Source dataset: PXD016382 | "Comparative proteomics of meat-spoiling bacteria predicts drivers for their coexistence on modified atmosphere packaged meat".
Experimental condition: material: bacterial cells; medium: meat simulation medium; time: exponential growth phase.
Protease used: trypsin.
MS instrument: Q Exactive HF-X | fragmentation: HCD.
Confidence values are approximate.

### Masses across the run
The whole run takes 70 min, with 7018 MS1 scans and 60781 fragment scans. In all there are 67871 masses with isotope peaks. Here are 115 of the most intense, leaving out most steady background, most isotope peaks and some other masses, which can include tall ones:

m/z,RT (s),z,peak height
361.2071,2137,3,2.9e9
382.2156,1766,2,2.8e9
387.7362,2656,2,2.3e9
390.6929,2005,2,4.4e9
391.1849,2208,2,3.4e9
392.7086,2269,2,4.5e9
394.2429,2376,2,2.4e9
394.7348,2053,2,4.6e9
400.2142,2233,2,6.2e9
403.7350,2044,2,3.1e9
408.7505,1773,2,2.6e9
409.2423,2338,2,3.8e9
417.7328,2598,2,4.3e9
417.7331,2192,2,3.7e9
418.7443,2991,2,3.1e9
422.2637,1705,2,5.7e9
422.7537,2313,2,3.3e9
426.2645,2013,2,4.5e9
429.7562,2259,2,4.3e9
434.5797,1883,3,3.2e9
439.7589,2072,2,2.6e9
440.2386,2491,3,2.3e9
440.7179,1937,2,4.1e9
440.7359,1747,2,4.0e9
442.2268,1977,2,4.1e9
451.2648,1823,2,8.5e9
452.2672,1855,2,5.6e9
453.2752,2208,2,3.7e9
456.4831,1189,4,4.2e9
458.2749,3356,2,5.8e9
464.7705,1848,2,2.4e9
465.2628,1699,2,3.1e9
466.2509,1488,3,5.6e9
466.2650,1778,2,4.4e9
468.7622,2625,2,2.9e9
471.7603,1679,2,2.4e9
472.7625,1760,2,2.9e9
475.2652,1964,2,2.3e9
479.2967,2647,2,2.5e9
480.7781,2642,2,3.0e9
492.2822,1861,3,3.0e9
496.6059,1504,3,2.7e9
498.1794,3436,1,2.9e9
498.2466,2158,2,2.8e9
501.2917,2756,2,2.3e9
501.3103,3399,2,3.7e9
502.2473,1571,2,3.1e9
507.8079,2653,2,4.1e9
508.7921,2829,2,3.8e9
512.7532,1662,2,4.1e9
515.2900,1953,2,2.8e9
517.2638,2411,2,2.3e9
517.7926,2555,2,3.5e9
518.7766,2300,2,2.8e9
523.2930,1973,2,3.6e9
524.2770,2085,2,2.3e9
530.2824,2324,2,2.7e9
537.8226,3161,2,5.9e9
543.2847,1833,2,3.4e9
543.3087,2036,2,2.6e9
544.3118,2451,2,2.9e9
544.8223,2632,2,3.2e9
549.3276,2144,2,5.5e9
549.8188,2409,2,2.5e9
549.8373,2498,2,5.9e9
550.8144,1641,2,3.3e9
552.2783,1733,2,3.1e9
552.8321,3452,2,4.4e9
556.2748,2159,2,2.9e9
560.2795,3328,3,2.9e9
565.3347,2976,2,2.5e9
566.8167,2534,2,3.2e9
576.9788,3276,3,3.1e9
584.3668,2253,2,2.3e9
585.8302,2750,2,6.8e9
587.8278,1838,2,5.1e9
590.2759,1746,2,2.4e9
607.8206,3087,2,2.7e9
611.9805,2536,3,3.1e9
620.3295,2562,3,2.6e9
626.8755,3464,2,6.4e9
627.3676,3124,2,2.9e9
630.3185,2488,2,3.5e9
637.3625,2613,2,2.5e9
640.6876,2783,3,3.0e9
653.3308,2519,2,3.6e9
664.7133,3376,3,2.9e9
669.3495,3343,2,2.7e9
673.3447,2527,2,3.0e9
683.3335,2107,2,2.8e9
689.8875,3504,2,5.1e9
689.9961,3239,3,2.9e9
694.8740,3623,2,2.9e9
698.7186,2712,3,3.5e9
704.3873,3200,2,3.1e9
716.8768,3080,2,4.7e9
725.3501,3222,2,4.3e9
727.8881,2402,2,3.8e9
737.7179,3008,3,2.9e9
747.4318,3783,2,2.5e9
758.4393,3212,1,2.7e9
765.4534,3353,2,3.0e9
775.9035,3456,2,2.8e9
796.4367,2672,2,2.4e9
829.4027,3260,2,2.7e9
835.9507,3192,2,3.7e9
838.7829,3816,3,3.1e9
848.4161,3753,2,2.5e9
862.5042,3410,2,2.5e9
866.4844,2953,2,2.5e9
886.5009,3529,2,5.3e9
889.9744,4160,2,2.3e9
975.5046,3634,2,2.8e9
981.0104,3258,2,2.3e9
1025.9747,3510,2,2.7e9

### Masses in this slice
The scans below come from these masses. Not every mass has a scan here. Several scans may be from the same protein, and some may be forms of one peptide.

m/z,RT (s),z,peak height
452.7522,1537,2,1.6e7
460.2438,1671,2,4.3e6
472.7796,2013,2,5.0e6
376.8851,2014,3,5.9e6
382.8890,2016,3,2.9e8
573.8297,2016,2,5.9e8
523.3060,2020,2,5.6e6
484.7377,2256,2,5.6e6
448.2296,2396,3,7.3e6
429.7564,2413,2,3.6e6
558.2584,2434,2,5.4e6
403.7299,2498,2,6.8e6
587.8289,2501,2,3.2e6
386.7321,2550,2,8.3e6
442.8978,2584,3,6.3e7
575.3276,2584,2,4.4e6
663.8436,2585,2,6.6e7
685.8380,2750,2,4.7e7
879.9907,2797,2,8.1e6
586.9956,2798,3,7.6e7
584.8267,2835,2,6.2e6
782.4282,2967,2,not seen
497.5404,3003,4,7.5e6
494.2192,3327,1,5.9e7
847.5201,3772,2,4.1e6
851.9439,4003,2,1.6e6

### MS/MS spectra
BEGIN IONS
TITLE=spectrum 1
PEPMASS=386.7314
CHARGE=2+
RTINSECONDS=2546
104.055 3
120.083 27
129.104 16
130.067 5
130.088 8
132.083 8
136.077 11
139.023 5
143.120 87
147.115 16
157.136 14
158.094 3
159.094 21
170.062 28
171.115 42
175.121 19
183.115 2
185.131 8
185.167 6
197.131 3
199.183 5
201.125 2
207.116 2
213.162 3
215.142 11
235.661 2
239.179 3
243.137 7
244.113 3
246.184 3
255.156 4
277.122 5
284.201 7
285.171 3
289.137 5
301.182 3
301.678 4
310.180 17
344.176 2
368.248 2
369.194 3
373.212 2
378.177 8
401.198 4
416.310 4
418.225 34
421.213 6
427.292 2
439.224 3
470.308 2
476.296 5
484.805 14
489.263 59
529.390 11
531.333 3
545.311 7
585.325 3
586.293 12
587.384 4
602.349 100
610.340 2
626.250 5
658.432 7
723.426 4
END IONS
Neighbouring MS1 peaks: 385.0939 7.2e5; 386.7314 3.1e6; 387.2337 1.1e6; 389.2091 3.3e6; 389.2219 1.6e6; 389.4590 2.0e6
ID: AVLAGWR [0.95]
Fragment annotation:
ion	m/z
y5+	602.349
a2+	143.120
y4+	489.263
b2+	171.115
y3+	418.225
Imm-W	159.094
y1+	175.121
int LA-CO	157.136
int LA	185.131
b3+	284.201
int VL-CO	185.167
y5++	301.678
y3-NH3+	401.198
int GW	244.113
y5-NH3+	585.325
int VL	213.162
y1-NH3+	158.094
y2-NH3+	344.176

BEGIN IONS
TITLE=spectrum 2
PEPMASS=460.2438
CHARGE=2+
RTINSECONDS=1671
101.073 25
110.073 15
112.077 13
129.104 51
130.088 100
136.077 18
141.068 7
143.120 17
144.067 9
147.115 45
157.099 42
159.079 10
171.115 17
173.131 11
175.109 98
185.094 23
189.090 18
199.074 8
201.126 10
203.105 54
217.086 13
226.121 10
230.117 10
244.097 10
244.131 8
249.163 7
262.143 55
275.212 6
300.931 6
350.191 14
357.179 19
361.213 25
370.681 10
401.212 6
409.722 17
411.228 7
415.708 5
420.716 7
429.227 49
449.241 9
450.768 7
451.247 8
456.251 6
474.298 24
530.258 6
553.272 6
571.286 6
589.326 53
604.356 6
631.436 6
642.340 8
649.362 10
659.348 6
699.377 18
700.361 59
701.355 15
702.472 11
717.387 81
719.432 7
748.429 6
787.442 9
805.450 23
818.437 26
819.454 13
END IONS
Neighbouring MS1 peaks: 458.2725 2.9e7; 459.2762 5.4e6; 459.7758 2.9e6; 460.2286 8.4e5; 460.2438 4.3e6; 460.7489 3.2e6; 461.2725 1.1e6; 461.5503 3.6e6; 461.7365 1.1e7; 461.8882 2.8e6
ID: TTQDLVDK [0.90]
Fragment annotation:
ion	m/z
y1-NH3+	130.088
a2+	175.109
y6+	717.387
y6-NH3+	700.361
y2+	262.143
b2+	203.105
y5+	589.326
y1-H2O+	129.104
y1+	147.115
y7+	818.437
y3+	361.213
Imm-Q	101.073
y4+	474.298
b2-H2O+	185.094
int QDL	357.179
y6-H2O+	699.377
y7++	409.722
y6-H2O++	350.191
int TQ	230.117
int QD	244.097
y2-H2O+	244.131
int QDLV	456.251
y7-NH3++	401.212

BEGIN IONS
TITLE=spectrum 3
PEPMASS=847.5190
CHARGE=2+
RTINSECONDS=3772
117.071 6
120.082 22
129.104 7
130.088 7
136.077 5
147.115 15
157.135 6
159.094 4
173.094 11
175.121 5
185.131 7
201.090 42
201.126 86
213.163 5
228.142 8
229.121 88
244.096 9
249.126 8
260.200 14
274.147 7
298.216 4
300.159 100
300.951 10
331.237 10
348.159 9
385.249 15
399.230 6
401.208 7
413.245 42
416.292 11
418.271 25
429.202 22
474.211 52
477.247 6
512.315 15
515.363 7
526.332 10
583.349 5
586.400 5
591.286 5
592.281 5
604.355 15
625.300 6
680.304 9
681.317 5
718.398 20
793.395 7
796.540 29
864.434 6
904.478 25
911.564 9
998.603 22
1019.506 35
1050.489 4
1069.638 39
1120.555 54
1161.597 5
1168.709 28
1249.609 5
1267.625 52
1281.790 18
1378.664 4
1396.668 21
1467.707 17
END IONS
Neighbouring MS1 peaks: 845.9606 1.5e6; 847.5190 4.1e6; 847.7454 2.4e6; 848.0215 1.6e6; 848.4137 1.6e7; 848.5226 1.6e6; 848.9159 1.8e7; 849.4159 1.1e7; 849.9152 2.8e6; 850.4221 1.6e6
ID: IDAILVASDPLAVGVLK [0.99]
Fragment annotation:
ion	m/z
b3+	300.159
b2+	229.121
a2+	201.126
b4+	413.245
y11+	1069.638
y8+	796.540
y12+	1168.709
y10+	998.603
y13+	1281.790
a4+	385.249
y1+	147.115
y2+	260.200
y4+	416.292
b5+	526.332
y9+	911.564
y1-NH3+	130.088
y5+	515.363
int AI	185.131
y1-H2O+	129.104
int AI-CO	157.135
int LV	213.163
y6+	586.400
int AIL	298.216
Probably co-isolated: DIAEFTDWNWSALK (2+), giving y3+ 331.237, y4+ 418.271, b4+ 429.202, y5+ 604.355, y6+ 718.398, y7+ 904.478, y8+ 1019.506, y9+ 1120.555, y10+ 1267.625, y11+ 1396.668, y12+ 1467.707

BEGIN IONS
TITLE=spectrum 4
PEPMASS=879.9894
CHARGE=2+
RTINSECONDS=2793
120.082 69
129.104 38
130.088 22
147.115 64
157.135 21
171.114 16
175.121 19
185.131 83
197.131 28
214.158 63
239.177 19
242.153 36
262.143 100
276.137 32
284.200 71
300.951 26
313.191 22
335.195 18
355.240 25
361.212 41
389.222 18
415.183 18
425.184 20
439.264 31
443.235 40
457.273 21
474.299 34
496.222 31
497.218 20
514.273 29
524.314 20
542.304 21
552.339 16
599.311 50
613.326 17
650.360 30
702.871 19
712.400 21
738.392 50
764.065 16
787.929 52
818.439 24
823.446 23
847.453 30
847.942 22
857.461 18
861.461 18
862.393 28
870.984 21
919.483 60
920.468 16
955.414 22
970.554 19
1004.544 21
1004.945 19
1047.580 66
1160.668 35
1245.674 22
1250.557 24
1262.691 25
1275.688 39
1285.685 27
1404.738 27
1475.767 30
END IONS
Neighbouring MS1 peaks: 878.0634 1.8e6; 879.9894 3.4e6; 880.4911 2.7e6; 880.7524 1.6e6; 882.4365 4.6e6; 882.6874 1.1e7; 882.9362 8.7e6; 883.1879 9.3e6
Against scan 2, this peptide measures about 839.49 Da heavier. The peaks in common include scan 2's y1+, y2+, y3+, y4+ and y7+.
ID: LAVAEDIKTTQDLVDK [0.99]
Fragment annotation:
ion	m/z
y2+	262.143
b2+	185.131
b3+	284.200
y9+	1047.580
y1+	147.115
y8+	919.483
y14++	787.929
y13++	738.392
b6+	599.311
y3+	361.212
y11+	1275.688
y1-H2O+	129.104
int AVA	242.153
y10+	1160.668
y4+	474.299
y13+	1475.767
y12+	1404.738
b12+	1285.685
b4+	355.240
y7+	818.439
y15++	823.446
y1-NH3+	130.088
a2+	157.135
precursor-H2O++	870.984
y4-NH3+	457.273
b7+	712.400
y12++	702.871
int AV	171.114

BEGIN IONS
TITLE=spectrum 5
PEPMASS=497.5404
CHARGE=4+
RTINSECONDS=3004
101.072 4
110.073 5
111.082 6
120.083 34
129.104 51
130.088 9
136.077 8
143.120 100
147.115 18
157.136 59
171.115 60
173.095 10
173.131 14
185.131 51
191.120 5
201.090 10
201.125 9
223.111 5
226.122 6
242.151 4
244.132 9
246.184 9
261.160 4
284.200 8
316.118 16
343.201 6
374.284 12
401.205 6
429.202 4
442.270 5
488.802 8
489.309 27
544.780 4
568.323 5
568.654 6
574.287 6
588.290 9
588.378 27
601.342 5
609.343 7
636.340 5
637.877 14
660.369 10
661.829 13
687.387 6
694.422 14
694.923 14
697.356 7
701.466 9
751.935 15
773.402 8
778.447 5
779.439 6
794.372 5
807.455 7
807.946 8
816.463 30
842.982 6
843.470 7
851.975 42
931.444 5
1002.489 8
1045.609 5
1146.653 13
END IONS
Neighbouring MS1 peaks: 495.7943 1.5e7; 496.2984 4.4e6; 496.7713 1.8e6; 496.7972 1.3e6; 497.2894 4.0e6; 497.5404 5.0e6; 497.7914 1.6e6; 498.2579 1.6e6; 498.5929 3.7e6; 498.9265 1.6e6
ID: LAVAEDIKTTQDLVDKVK as its M+1 isotope [0.99]
Fragment annotation:
ion	m/z
a2+	157.136
b2+	185.131
y1-H2O+	129.104
y15++	851.975
y14++	816.463
y4+	489.309
y5+	588.378
y1+	147.115
int AED	316.118
y13++	751.935
y11++	637.877
y12++ isotope	694.923
y12++	694.422
y10+	1146.653
y3+	374.284
y1-NH3+	130.088
y2+	246.184
y6+	701.466
y14-NH3++	807.946
b3+	284.200
y14-H2O++	807.455
y15-NH3++	843.470
y15+++ isotope	568.654
int VDK	343.201
y9+	1045.609
y15+++	568.323
int VDKV	442.270
y16+++	601.342
Imm-Q	101.072
int AEDI	429.202
int AVA	242.151

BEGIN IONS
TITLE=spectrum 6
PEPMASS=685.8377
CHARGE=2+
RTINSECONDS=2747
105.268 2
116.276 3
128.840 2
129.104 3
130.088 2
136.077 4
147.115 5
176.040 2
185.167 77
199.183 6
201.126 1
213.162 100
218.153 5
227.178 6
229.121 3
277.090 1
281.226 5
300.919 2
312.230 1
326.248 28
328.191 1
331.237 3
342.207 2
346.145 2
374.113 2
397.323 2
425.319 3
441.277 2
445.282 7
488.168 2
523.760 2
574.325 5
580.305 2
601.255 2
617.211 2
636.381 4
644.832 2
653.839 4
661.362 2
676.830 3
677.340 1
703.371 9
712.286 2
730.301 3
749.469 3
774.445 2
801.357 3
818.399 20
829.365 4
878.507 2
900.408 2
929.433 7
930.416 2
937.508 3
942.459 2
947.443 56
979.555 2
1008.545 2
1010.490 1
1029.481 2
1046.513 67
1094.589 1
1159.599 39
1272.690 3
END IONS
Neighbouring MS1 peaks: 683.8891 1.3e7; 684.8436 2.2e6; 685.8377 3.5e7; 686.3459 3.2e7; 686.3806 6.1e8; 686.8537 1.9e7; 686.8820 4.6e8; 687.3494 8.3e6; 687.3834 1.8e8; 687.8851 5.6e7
ID: [+27.9949]-M[+15.9949]TDTEIFDKVK [0.30] or M[+15.9949]T[+27.9949]DTEIFDKVK [0.10]
Fragment annotation (top candidate):
ion	m/z
y1+	147.115
precursor-CH4SO++	653.839
y5+	636.381
y1-H2O+	129.104
y6+	749.469
precursor-H2O++	676.830
y7+	878.507
y1-NH3+	130.088
y8+	979.555
b1+	176.040
b2+	277.090
y9+	1094.589

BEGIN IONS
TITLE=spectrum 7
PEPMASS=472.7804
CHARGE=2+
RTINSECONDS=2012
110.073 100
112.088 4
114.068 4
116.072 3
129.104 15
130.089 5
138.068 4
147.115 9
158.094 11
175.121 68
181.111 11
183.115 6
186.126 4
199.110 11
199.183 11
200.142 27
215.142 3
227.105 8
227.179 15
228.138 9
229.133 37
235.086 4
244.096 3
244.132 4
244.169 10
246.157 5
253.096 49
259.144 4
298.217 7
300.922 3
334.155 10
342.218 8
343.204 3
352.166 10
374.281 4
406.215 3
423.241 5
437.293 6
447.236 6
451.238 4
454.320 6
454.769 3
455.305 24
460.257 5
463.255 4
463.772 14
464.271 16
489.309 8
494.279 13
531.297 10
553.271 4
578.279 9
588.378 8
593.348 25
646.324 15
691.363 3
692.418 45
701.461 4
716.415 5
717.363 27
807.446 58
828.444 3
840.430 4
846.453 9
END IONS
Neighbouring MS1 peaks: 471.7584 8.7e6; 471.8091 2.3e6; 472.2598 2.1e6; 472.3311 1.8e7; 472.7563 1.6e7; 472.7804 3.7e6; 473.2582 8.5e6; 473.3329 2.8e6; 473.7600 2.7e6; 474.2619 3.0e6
ID: QDLVDKVK [0.75]
Fragment annotation:
ion	m/z
precursor-NH3++	464.271
y1-H2O+	129.104
precursor-H2O++	463.772
y1+	147.115
y5+	588.378
y4+	489.309
y1-NH3+	130.089
y3+	374.281
y6+	701.461
b5-H2O+	553.271
b2+	244.096

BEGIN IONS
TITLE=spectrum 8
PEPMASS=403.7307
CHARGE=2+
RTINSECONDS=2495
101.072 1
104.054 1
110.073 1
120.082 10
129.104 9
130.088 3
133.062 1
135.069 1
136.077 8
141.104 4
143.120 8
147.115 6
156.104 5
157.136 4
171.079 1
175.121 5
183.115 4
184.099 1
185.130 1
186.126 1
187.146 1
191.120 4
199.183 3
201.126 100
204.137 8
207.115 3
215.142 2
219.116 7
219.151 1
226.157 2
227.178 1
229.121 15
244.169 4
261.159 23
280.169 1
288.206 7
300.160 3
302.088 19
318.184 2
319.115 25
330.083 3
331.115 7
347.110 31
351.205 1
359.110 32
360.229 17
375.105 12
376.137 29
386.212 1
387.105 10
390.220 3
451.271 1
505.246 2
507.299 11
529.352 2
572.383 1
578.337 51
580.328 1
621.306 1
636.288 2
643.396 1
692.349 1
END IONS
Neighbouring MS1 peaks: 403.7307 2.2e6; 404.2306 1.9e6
ID: DIAFVGGK [0.99]
Fragment annotation:
ion	m/z
a2+	201.126
y6+	578.337
y3+	261.159
y4+	360.229
b2+	229.121
y5+	507.299
Imm-F	120.082
y1-H2O+	129.104
y2+	204.137
int AF	219.116
y1+	147.115
int AF-CO	191.120
int IA-CO	157.136
b3+	300.160
y1-NH3+	130.088
int AFV	318.184
y2-H2O+	186.126
int IA	185.130

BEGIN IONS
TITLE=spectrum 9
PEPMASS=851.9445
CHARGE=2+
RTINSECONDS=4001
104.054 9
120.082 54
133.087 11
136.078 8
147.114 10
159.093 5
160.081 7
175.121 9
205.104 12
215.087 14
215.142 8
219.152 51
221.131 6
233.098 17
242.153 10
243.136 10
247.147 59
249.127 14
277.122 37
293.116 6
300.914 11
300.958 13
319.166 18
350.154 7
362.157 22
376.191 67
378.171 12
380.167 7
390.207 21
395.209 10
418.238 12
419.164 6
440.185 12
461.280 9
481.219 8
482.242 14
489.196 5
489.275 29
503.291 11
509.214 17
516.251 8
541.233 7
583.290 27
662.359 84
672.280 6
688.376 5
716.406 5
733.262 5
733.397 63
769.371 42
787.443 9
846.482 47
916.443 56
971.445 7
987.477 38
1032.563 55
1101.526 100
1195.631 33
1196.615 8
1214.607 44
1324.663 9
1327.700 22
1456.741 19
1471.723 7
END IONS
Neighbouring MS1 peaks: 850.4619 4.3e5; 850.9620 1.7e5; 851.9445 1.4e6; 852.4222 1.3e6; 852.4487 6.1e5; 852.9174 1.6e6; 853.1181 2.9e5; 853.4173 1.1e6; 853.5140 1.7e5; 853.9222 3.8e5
ID: VFELLNAFWTSGYR [0.99]
Fragment annotation:
ion	m/z
y9+	1101.526
b3+	376.191
b2+	247.147
y7+	916.443
Imm-F	120.082
a2+	219.152
y10+	1214.607
y6+	769.371
y8+	987.477
int FE	277.122
b4+	489.275
y5+	583.290
y11+	1327.700
int FEL	390.207
y12+	1456.741
int FE-CO	249.127
y4+	482.242
int FELL	503.291
y3+	395.209
int EL	243.136
y1+	175.121
b7+	787.443
a4+	461.280
int EL-CO	215.142
Imm-Y	136.078
b6+	716.406
Imm-W	159.093
Probably co-isolated: MTFEYWLAPFVGDK (2+), giving y1+ 147.114, b2+ 233.098, y3+ 319.166, b3+ 380.167, y4+ 418.238, b4+ 509.214, y6+ 662.359, b5+ 672.280, y7+ 733.397, y8+ 846.482, b7+ 971.445, y9+ 1032.563, y10+ 1195.631

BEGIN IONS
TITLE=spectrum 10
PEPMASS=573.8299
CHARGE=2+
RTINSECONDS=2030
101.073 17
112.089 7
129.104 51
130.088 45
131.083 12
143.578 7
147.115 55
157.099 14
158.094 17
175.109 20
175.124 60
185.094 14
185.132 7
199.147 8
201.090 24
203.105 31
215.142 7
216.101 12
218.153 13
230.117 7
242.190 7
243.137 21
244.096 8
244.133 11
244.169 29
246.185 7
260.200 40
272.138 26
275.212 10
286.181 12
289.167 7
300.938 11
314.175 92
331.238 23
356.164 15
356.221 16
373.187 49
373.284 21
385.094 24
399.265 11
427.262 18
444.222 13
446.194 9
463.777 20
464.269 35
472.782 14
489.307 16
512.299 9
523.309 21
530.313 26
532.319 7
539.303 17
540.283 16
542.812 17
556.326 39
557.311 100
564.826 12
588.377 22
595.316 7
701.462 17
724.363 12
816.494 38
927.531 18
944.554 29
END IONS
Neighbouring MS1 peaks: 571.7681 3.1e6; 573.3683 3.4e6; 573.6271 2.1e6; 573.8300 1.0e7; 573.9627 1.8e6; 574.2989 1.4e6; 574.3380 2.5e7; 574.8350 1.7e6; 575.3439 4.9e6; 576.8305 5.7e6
Against scan 2, this peptide measures about 227.17 Da heavier. Recurring here: that scan's b2+ and y1+. Moved by the same mass: scan 2's y2+ to 489.307 (y4+ here), y3+ to 588.377 (y5+ here), y4+ to 701.462 (y6+ here), y5+ to 816.494 (y7+ here), y6+ to 944.554 (y8+ here).
ID: TTQDLVDKVK [0.99]
Fragment annotation:
ion	m/z
y1+	147.115
y1-H2O+	129.104
y1-NH3+	130.088
y7+	816.494
y8-NH3++	464.269
b2+	203.105
y8+	944.554
y5+	588.377
y9++	523.309
y8-H2O++	463.777
a2+	175.109
y8-NH3+	927.531
Imm-Q	101.073
y6+	701.462
y4+	489.307
b2-H2O+	185.094
y8++	472.782
y5-NH3++	286.181
precursor-H2O++	564.826
b4+	446.194
y2+	246.185

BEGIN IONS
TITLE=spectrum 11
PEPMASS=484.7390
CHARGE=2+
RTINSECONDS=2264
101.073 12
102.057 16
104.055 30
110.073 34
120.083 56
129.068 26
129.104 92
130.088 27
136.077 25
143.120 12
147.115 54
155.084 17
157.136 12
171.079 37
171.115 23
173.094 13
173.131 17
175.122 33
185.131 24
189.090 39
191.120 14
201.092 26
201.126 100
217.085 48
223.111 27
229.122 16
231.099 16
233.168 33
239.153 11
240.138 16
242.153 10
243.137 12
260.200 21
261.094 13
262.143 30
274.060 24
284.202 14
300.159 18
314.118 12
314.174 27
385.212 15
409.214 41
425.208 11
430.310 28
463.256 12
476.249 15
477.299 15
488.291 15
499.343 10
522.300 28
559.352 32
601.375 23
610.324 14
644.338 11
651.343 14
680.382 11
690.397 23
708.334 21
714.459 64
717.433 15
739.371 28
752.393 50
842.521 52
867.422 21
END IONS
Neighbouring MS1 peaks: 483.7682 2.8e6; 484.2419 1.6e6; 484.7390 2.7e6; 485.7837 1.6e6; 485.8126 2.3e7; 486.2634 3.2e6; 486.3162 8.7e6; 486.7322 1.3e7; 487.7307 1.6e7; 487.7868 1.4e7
ID: TDTEIFDK [0.99]
Fragment annotation:
ion	m/z
y1-H2O+	129.104
Imm-F	120.083
y1+	147.115
y6+	752.393
b2+	217.085
y3+	409.214
a2+	189.090
y2+	262.143
y4+	522.300
y1-NH3+	130.088
y7+	867.422
Imm-E	102.057
y5+	651.343
y7-H2O++	425.208

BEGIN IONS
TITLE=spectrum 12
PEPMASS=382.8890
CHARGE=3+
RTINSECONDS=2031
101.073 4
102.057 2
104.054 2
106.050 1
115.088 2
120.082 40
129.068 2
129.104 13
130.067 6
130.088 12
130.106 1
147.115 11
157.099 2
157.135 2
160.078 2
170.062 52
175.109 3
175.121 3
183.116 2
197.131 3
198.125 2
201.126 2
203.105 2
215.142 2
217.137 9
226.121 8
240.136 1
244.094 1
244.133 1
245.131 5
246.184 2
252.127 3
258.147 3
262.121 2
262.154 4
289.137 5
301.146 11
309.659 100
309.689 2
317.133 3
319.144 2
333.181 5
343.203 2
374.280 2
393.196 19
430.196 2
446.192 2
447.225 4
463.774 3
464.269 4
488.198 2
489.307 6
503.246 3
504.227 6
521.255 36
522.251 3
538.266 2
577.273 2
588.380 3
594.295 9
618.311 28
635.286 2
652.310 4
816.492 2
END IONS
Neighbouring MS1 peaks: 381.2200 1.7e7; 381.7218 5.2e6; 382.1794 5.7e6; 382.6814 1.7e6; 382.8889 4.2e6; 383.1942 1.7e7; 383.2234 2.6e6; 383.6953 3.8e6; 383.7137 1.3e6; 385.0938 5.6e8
The same neutral mass as scan 10, at another charge and at about the same time. Recurring here: that scan's b2+, b4+, y1+, y2+, y4+, y5+ and y7+.
ID: TTQDLVDKVK [0.90]
Fragment annotation:
ion	m/z
y1-H2O+	129.104
y1-NH3+	130.088
y1+	147.115
y4+	489.307
Imm-Q	101.073
y8-NH3++	464.269
y5+	588.380
y8-H2O++	463.774
a2+	175.109
y7+	816.492
y2+	246.184
y3+	374.280
b2+	203.105
b4+	446.192
y1-H2O+ isotope	130.106

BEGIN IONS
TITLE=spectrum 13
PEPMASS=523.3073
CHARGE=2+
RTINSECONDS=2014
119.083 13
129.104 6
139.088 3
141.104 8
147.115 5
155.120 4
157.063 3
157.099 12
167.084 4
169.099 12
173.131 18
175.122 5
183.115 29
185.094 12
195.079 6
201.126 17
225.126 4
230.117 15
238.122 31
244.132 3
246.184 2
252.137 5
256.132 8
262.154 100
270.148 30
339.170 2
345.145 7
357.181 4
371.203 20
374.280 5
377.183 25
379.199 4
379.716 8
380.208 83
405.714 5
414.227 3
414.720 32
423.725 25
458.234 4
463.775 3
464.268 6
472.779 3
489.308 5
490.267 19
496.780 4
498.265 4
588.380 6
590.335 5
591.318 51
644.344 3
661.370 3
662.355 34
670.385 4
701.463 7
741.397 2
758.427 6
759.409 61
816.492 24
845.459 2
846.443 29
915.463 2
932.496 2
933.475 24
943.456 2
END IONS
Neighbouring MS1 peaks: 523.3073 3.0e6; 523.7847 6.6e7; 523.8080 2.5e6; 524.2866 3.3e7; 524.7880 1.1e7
Against scan 12, the neutral mass is about 101.05 Da lighter. The peaks in common include scan 12's y1+, y2+, y3+, y4+, y5+ and y7+. Moved by the same mass: scan 12's b4+ to 345.145 (b3+ here).
ID: TQDLVDKVK [0.90]
Fragment annotation:
ion	m/z
y7+	816.492
b2+	230.117
b3+	345.145
y6+	701.463
y1-H2O+	129.104
y5+	588.380
y8-NH3++	464.268
y1+	147.115
y4+	489.308
y3+	374.280
b4+	458.234
y8-H2O++	463.775
y8++	472.779
y2+	246.184

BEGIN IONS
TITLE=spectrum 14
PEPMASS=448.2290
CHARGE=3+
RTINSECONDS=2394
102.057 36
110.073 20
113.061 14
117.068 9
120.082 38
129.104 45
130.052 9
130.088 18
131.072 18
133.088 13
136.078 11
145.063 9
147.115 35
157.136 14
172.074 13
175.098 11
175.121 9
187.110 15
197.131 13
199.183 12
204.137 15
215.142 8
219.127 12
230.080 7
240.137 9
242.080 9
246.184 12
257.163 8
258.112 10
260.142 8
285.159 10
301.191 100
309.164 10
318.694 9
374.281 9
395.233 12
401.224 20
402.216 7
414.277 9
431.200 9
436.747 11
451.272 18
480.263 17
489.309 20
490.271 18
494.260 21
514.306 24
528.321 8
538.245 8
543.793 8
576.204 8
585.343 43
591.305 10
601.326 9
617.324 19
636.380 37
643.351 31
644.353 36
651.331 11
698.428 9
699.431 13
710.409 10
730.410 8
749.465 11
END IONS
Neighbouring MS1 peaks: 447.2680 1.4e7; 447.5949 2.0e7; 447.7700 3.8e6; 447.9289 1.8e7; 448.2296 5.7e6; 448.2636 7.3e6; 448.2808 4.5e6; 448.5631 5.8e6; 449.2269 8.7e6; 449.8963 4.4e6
ID: M[+15.9949]TDTEIFDKVK [0.99]
Fragment annotation:
ion	m/z
y1-H2O+	129.104
Imm-F	120.082
y5+	636.380
Imm-E	102.057
y1+	147.115
y4+	489.309
int FDKV	490.271
y1-NH3+	130.088
y2+	246.184
y6+	749.465
y3+	374.281
y5++	318.694
b5-H2O+	576.204
Probably co-isolated: KQSGLEIGNLPGK (3+), giving y2+ 204.137, b2+ 257.163, y3+ 301.191, y4+ 414.277, b5+ 514.306, y5+ 528.321, y6+ 585.343, b6+ 643.351, y7+ 698.428

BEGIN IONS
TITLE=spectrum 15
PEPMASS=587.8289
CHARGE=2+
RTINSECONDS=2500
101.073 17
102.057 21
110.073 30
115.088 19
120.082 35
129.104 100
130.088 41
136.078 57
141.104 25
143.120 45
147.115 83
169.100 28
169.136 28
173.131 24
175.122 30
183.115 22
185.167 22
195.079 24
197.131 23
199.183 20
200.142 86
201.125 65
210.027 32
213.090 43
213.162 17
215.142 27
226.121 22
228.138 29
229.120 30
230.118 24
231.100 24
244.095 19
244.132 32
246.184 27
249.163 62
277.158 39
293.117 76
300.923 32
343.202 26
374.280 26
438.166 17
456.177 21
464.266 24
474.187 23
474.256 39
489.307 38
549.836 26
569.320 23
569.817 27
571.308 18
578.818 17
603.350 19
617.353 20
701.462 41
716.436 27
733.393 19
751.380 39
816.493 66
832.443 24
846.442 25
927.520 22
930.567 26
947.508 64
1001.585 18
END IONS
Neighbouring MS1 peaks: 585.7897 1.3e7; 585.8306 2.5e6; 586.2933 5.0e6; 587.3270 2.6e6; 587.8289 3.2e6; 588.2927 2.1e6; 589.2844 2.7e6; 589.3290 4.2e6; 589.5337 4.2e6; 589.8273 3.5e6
ID: TT[+27.9949]QDLVDKVK [0.45] or T[+27.9949]TQDLVDKVK [0.25] or [+27.9949]-TTQDLVDKVK [0.20]
Fragment annotation (top candidate):
ion	m/z
y1-H2O+	129.104
y1+	147.115
y7+	816.493
b2-H2O+	213.090
y1-NH3+	130.088
y6+	701.462
y4+	489.307
y2+	246.184
y3+	374.280
int VDK	343.202
b2+	231.100
y8-NH3++	464.266
b4+	474.187
y8-NH3+	927.520
b4-H2O+	456.177
Imm-Q	101.073
precursor-H2O++	578.818

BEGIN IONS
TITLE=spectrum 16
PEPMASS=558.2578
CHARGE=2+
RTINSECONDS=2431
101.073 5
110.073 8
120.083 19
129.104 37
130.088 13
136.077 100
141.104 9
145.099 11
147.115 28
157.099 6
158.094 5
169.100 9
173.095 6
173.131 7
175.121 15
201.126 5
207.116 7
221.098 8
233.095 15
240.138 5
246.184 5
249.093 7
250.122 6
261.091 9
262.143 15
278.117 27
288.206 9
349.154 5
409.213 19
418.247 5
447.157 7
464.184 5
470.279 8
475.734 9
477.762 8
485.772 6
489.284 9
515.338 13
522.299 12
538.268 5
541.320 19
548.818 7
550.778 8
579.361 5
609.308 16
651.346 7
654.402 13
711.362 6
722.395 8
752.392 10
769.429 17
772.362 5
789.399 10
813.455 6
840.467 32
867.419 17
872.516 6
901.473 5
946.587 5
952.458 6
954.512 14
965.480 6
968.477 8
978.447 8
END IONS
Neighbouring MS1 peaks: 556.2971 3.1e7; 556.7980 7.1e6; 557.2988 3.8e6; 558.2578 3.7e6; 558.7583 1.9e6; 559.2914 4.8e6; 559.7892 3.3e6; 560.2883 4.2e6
Relative to scan 14, this peptide measures about 227.16 Da lighter. The peaks in common include scan 14's y1+. Shifted by that mass: that scan's y4+ to 262.143 (y2+ here), y5+ to 409.213 (y3+ here), y6+ to 522.299 (y4+ here).
ID: M[+15.9949]TDTEIFDK [0.99]
Fragment annotation:
ion	m/z
y1-H2O+	129.104
y1+	147.115
y3+	409.213
Imm-F	120.083
y7+	867.419
y2+	262.143
y1-NH3+	130.088
y4+	522.299
y6+	752.392
y8-H2O++	475.734
a2+	221.098
y8+	968.477
b2+	249.093
b4-H2O+	447.157
y5+	651.346
Probably co-isolated: HIDTAAIYGNEASVGR (3+), giving y1+ 175.121, y4+ 418.247, y5+ 489.284, b5+ 538.268, b6+ 609.308, b7+ 722.395, y8+ 789.399, y9+ 952.458

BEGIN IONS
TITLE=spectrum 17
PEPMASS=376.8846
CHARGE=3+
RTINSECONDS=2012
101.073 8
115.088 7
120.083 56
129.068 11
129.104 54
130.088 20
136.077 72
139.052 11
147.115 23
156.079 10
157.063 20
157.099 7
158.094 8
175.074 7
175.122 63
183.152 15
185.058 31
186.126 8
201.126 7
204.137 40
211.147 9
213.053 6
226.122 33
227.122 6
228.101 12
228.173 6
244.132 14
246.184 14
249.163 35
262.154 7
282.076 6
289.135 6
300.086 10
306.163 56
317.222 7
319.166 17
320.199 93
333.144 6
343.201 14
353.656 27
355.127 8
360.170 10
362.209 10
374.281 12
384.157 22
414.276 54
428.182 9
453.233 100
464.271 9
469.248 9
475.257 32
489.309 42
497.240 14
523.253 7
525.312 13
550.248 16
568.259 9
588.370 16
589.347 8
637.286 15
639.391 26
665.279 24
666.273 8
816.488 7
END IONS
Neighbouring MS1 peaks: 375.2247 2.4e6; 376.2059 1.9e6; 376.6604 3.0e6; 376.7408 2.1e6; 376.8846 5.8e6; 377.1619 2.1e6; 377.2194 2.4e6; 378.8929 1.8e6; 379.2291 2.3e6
ID: T[-18.0106]TQDLVDKVK [0.20] or TT[-18.0106]QDLVDKVK [0.20]
Fragment annotation (top candidate):
ion	m/z
y1-H2O+	129.104
y4+	489.309
y1+	147.115
y1-NH3+	130.088
y2+	246.184
y3+	374.281
b4+	428.182
y8-NH3++	464.271
Imm-Q	101.073
b5-H2O+	523.253
y7+	816.488
a2+	157.099
y2-H2O+	228.173

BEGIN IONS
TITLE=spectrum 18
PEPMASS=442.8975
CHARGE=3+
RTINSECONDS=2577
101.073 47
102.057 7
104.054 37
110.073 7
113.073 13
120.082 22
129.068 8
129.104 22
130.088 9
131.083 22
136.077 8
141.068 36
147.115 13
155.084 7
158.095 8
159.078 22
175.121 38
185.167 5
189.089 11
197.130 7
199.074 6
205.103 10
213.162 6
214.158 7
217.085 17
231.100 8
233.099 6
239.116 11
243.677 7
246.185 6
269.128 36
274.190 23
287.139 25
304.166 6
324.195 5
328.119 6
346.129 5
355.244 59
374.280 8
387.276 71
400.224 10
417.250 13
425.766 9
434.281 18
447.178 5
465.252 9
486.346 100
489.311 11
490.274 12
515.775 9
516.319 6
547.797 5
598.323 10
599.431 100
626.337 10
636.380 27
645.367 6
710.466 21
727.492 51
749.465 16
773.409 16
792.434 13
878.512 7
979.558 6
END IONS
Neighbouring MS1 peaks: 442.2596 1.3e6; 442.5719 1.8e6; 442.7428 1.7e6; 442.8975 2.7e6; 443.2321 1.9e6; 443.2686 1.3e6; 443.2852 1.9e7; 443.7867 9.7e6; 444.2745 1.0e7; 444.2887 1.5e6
Compared with scan 14, the neutral mass is about 15.99 Da lighter. Recurring here: scan 14's y1+, y2+, y3+, y4+, y5+ and y6+.
ID: MTDTEIFDKVK [0.99]
Fragment annotation:
ion	m/z
Imm-M	104.054
y5+	636.380
Imm-F	120.082
y1-H2O+	129.104
y6+	749.465
y1+	147.115
y4+	489.311
a2+	205.103
y10++	598.323
y1-NH3+	130.088
y3+	374.280
y7+	878.512
Imm-E	102.057
y8+	979.558
b2+	233.099
y2+	246.185
y9++	547.797
Probably co-isolated: GTQLVLVR (2+), giving b2+ 159.078, y1+ 175.121, y2+ 274.190, b3+ 287.139, y3+ 387.276, b4+ 400.224, y4+ 486.346, y5+ 599.431, y6+ 727.492

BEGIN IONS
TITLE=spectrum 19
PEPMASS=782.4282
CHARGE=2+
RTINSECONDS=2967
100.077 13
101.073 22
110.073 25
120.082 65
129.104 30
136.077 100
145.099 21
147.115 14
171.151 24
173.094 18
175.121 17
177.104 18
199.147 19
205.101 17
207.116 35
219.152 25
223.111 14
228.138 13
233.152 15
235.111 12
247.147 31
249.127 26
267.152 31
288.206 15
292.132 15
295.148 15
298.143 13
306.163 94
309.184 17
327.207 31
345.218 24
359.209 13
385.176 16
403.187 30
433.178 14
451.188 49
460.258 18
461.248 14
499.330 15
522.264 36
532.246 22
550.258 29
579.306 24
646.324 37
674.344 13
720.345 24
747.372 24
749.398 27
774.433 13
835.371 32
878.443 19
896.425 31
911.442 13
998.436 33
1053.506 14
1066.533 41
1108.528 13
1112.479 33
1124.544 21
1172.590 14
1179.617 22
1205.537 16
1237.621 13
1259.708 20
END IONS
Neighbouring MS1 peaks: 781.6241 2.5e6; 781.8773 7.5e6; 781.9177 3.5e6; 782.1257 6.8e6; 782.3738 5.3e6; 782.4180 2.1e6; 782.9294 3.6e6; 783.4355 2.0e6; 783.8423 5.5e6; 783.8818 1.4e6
ID: unidentified

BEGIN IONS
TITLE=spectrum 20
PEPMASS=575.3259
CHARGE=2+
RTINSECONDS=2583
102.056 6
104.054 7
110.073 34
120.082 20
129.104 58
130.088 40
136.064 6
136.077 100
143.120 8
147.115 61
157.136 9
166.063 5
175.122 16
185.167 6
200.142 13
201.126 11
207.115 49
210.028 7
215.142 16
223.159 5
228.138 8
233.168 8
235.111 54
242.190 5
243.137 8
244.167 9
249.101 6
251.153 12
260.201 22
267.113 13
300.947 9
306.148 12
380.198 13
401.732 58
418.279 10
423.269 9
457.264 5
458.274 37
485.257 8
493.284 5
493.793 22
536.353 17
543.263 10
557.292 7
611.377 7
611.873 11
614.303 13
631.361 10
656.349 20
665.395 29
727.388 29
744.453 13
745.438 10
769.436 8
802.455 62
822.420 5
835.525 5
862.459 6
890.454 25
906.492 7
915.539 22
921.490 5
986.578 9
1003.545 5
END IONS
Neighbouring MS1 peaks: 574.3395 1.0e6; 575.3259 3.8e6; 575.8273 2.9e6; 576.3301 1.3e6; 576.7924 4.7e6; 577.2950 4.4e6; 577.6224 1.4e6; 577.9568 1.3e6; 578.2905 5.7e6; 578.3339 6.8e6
ID: YAIHELYLK [0.99]
Fragment annotation:
ion	m/z
Imm-Y	136.077
y6+	802.455
y1+	147.115
y6++	401.732
y1-H2O+	129.104
b2+	235.111
a2+	207.115
y1-NH3+	130.088
y7++	458.274
Imm-H	110.073
y5+	665.395
b6+	727.388
b7+	890.454
y8++	493.793
y7+	915.539
y2+	260.201
y4+	536.353
int EL-CO	215.142
b5+	614.303
int IHE	380.198
int HE	267.113
int IH	251.153
int HELY	543.263
y3+	423.269
y8+	986.578
int EL	243.137
b4+	485.257
Imm-E	102.056
int HE-H2O	249.101
a7+	862.459
b8+	1003.545
y2-H2O+	242.190
int IHEL	493.284
a4+	457.264
int IH-CO	223.159

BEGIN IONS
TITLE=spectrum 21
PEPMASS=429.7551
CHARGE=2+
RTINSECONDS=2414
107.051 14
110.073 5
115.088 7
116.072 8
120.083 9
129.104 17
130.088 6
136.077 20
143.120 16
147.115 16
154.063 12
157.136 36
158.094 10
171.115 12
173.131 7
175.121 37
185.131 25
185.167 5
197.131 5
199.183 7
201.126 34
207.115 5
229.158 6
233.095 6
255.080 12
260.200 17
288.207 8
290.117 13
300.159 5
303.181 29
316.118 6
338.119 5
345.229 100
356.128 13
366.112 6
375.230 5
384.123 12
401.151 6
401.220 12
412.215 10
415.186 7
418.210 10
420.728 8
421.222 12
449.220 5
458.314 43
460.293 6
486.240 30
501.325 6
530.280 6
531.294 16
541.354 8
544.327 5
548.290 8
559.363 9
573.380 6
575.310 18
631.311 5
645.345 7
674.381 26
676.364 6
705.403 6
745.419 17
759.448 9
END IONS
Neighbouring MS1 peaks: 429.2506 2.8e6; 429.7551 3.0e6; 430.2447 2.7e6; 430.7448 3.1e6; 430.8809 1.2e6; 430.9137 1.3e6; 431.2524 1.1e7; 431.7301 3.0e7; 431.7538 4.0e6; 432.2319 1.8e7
Against scan 4, the neutral mass is about 900.47 Da lighter. Recurring here: scan 4's b2+ and y1+. Shifted by that mass: scan 4's y10+ to 260.200 (y2+ here), y13+ to 575.310 (y5+ here).
ID: LAVAEDIK [0.99]
Fragment annotation:
ion	m/z
a2+	157.136
y6+	674.381
b2+	185.131
y5+	575.310
y7+	745.419
y2+	260.200
y1-H2O+	129.104
y1+	147.115
y1-NH3+	130.088
y3+	375.230

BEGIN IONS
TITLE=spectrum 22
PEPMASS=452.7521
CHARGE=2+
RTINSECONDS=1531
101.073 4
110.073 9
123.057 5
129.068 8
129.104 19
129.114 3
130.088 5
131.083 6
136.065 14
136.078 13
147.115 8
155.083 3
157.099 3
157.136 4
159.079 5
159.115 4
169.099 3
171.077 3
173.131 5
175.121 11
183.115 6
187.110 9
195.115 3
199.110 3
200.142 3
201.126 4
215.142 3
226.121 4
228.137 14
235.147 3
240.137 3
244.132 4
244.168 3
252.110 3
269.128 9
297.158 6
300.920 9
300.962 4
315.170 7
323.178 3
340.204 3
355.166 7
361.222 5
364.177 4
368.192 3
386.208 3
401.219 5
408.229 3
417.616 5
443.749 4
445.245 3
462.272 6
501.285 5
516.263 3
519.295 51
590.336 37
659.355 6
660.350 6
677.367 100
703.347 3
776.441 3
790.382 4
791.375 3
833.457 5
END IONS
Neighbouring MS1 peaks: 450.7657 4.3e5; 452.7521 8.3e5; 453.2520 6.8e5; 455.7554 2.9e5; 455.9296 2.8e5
ID: AGVSAGTVSR [0.99]
Fragment annotation:
ion	m/z
y7+	677.367
y5+	519.295
y6+	590.336
int GV-CO	129.104
b3+	228.137
y1+	175.121
int VS	187.110
b2+	129.068
b4+	315.170
y4+	462.272
b4-H2O+	297.158
int TV-H2O	183.115
y7-H2O+	659.355
int SA-CO	131.083
y3+	361.222
y9+	833.457
int TV-CO	173.131
y5-H2O+	501.285
int SA	159.079
int GVS	244.132
int VS-CO	159.115
precursor-H2O++	443.749
a2+	101.073
int TV	201.126
int GVS-H2O	226.121
int GV	157.099
b5+	386.208
y9-H2O++	408.229
int VS-H2O	169.099
y8+	776.441
a3+	200.142
Imm-R	129.114
y4-NH3+	445.245

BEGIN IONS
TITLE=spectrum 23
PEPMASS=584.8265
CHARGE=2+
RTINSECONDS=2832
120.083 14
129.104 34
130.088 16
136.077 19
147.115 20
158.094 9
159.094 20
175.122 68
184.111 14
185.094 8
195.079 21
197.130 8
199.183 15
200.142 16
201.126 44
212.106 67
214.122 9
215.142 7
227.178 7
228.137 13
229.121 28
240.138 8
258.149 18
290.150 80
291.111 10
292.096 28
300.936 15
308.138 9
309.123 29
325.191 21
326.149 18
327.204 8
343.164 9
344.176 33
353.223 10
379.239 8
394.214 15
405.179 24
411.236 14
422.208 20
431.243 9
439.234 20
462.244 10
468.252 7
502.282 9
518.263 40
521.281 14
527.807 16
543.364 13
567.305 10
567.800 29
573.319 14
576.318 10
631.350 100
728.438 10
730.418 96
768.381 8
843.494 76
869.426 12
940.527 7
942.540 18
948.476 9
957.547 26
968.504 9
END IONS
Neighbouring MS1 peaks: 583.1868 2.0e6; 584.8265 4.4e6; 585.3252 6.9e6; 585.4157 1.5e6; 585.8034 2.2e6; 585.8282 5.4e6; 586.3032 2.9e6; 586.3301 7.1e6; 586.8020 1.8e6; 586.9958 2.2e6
ID: NPNLVLIDDR [0.99]
Fragment annotation:
ion	m/z
y5+	631.350
y6+	730.418
y2+	290.150
y7+	843.494
y1+	175.122
b2+	212.106
int ID-CO	201.126
y4+	518.263
b3-NH3+	309.123
int ID	229.121
y8+	957.547
y3+	405.179
b2-NH3+	195.079
int PNL	325.191
b4+	439.234
b4-NH3+	422.208
b3+	326.149
y9++	527.807
int NL-CO	200.142
int LI-CO	199.183
b5-NH3+	521.281
a2+	184.111
int NL	228.137
precursor-NH3++	576.318
b3-H2O+	308.138
y1-NH3+	158.094
int NLV	327.204
y8-NH3+	940.527
int LI	227.178

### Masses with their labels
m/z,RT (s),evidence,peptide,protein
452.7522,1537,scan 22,AGVSAGTVSR,LacI family DNA-binding transcriptional regulator (A0AB35FXU9)
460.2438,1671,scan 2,TTQDLVDK,acpP
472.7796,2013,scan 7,QDLVDKVK (uncertain),"acpP, if the peptide is right"
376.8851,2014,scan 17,T[-18.0106]TQDLVDKVK (only a guess),"acpP, if the peptide is right"
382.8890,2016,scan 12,TTQDLVDKVK,acpP
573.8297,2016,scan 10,TTQDLVDKVK,acpP
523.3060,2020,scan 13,TQDLVDKVK,acpP
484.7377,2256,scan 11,TDTEIFDK,acpP
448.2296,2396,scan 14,M[+15.9949]TDTEIFDKVK,acpP
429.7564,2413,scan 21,LAVAEDIK,acpP
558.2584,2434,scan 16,M[+15.9949]TDTEIFDK,acpP
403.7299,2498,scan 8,DIAFVGGK,LacI family DNA-binding transcriptional regulator (A0AB35FXU9)
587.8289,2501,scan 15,TT[+27.9949]QDLVDKVK (site uncertain),acpP
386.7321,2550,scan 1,AVLAGWR,LacI family DNA-binding transcriptional regulator (A0AB35FXU9)
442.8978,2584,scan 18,MTDTEIFDKVK,acpP
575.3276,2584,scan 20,YAIHELYLK,LacI family DNA-binding transcriptional regulator (A0AB35FXU9)
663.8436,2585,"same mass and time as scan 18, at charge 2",MTDTEIFDKVK,acpP
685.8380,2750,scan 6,[+27.9949]-M[+15.9949]TDTEIFDKVK (only a guess),"acpP, if the peptide is right"
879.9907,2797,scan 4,LAVAEDIKTTQDLVDK,acpP
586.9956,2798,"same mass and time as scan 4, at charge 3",LAVAEDIKTTQDLVDK,acpP
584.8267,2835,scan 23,NPNLVLIDDR,LacI family DNA-binding transcriptional regulator (A0AB35FXU9)
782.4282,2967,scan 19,unassigned,-
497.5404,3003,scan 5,LAVAEDIKTTQDLVDKVK as its M+1 isotope,acpP
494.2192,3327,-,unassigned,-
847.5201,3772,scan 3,IDAILVASDPLAVGVLK,LacI family DNA-binding transcriptional regulator (A0AB35FXU9)
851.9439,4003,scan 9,VFELLNAFWTSGYR,LacI family DNA-binding transcriptional regulator (A0AB35FXU9)

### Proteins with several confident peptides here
- Scans 1, 3, 8, 9, 20, 22 and 23: 7 peptides of LacI family DNA-binding transcriptional regulator (KII88_02210, A0AB35FXU9). These scans cover residues 11-20, 127-145, 163-184, 219-225 and 243-259 of its 332 residues.
- Scans 2, 4, 5, 10, 11, 12, 13, 14, 15, 16, 18 and 21: 9 peptides of Acyl carrier protein (acpP, A0AB35FXN4). These scans cover residues 1-11 and 57-74 of its 79 residues. Scans 6, 7 and 17 may belong here too.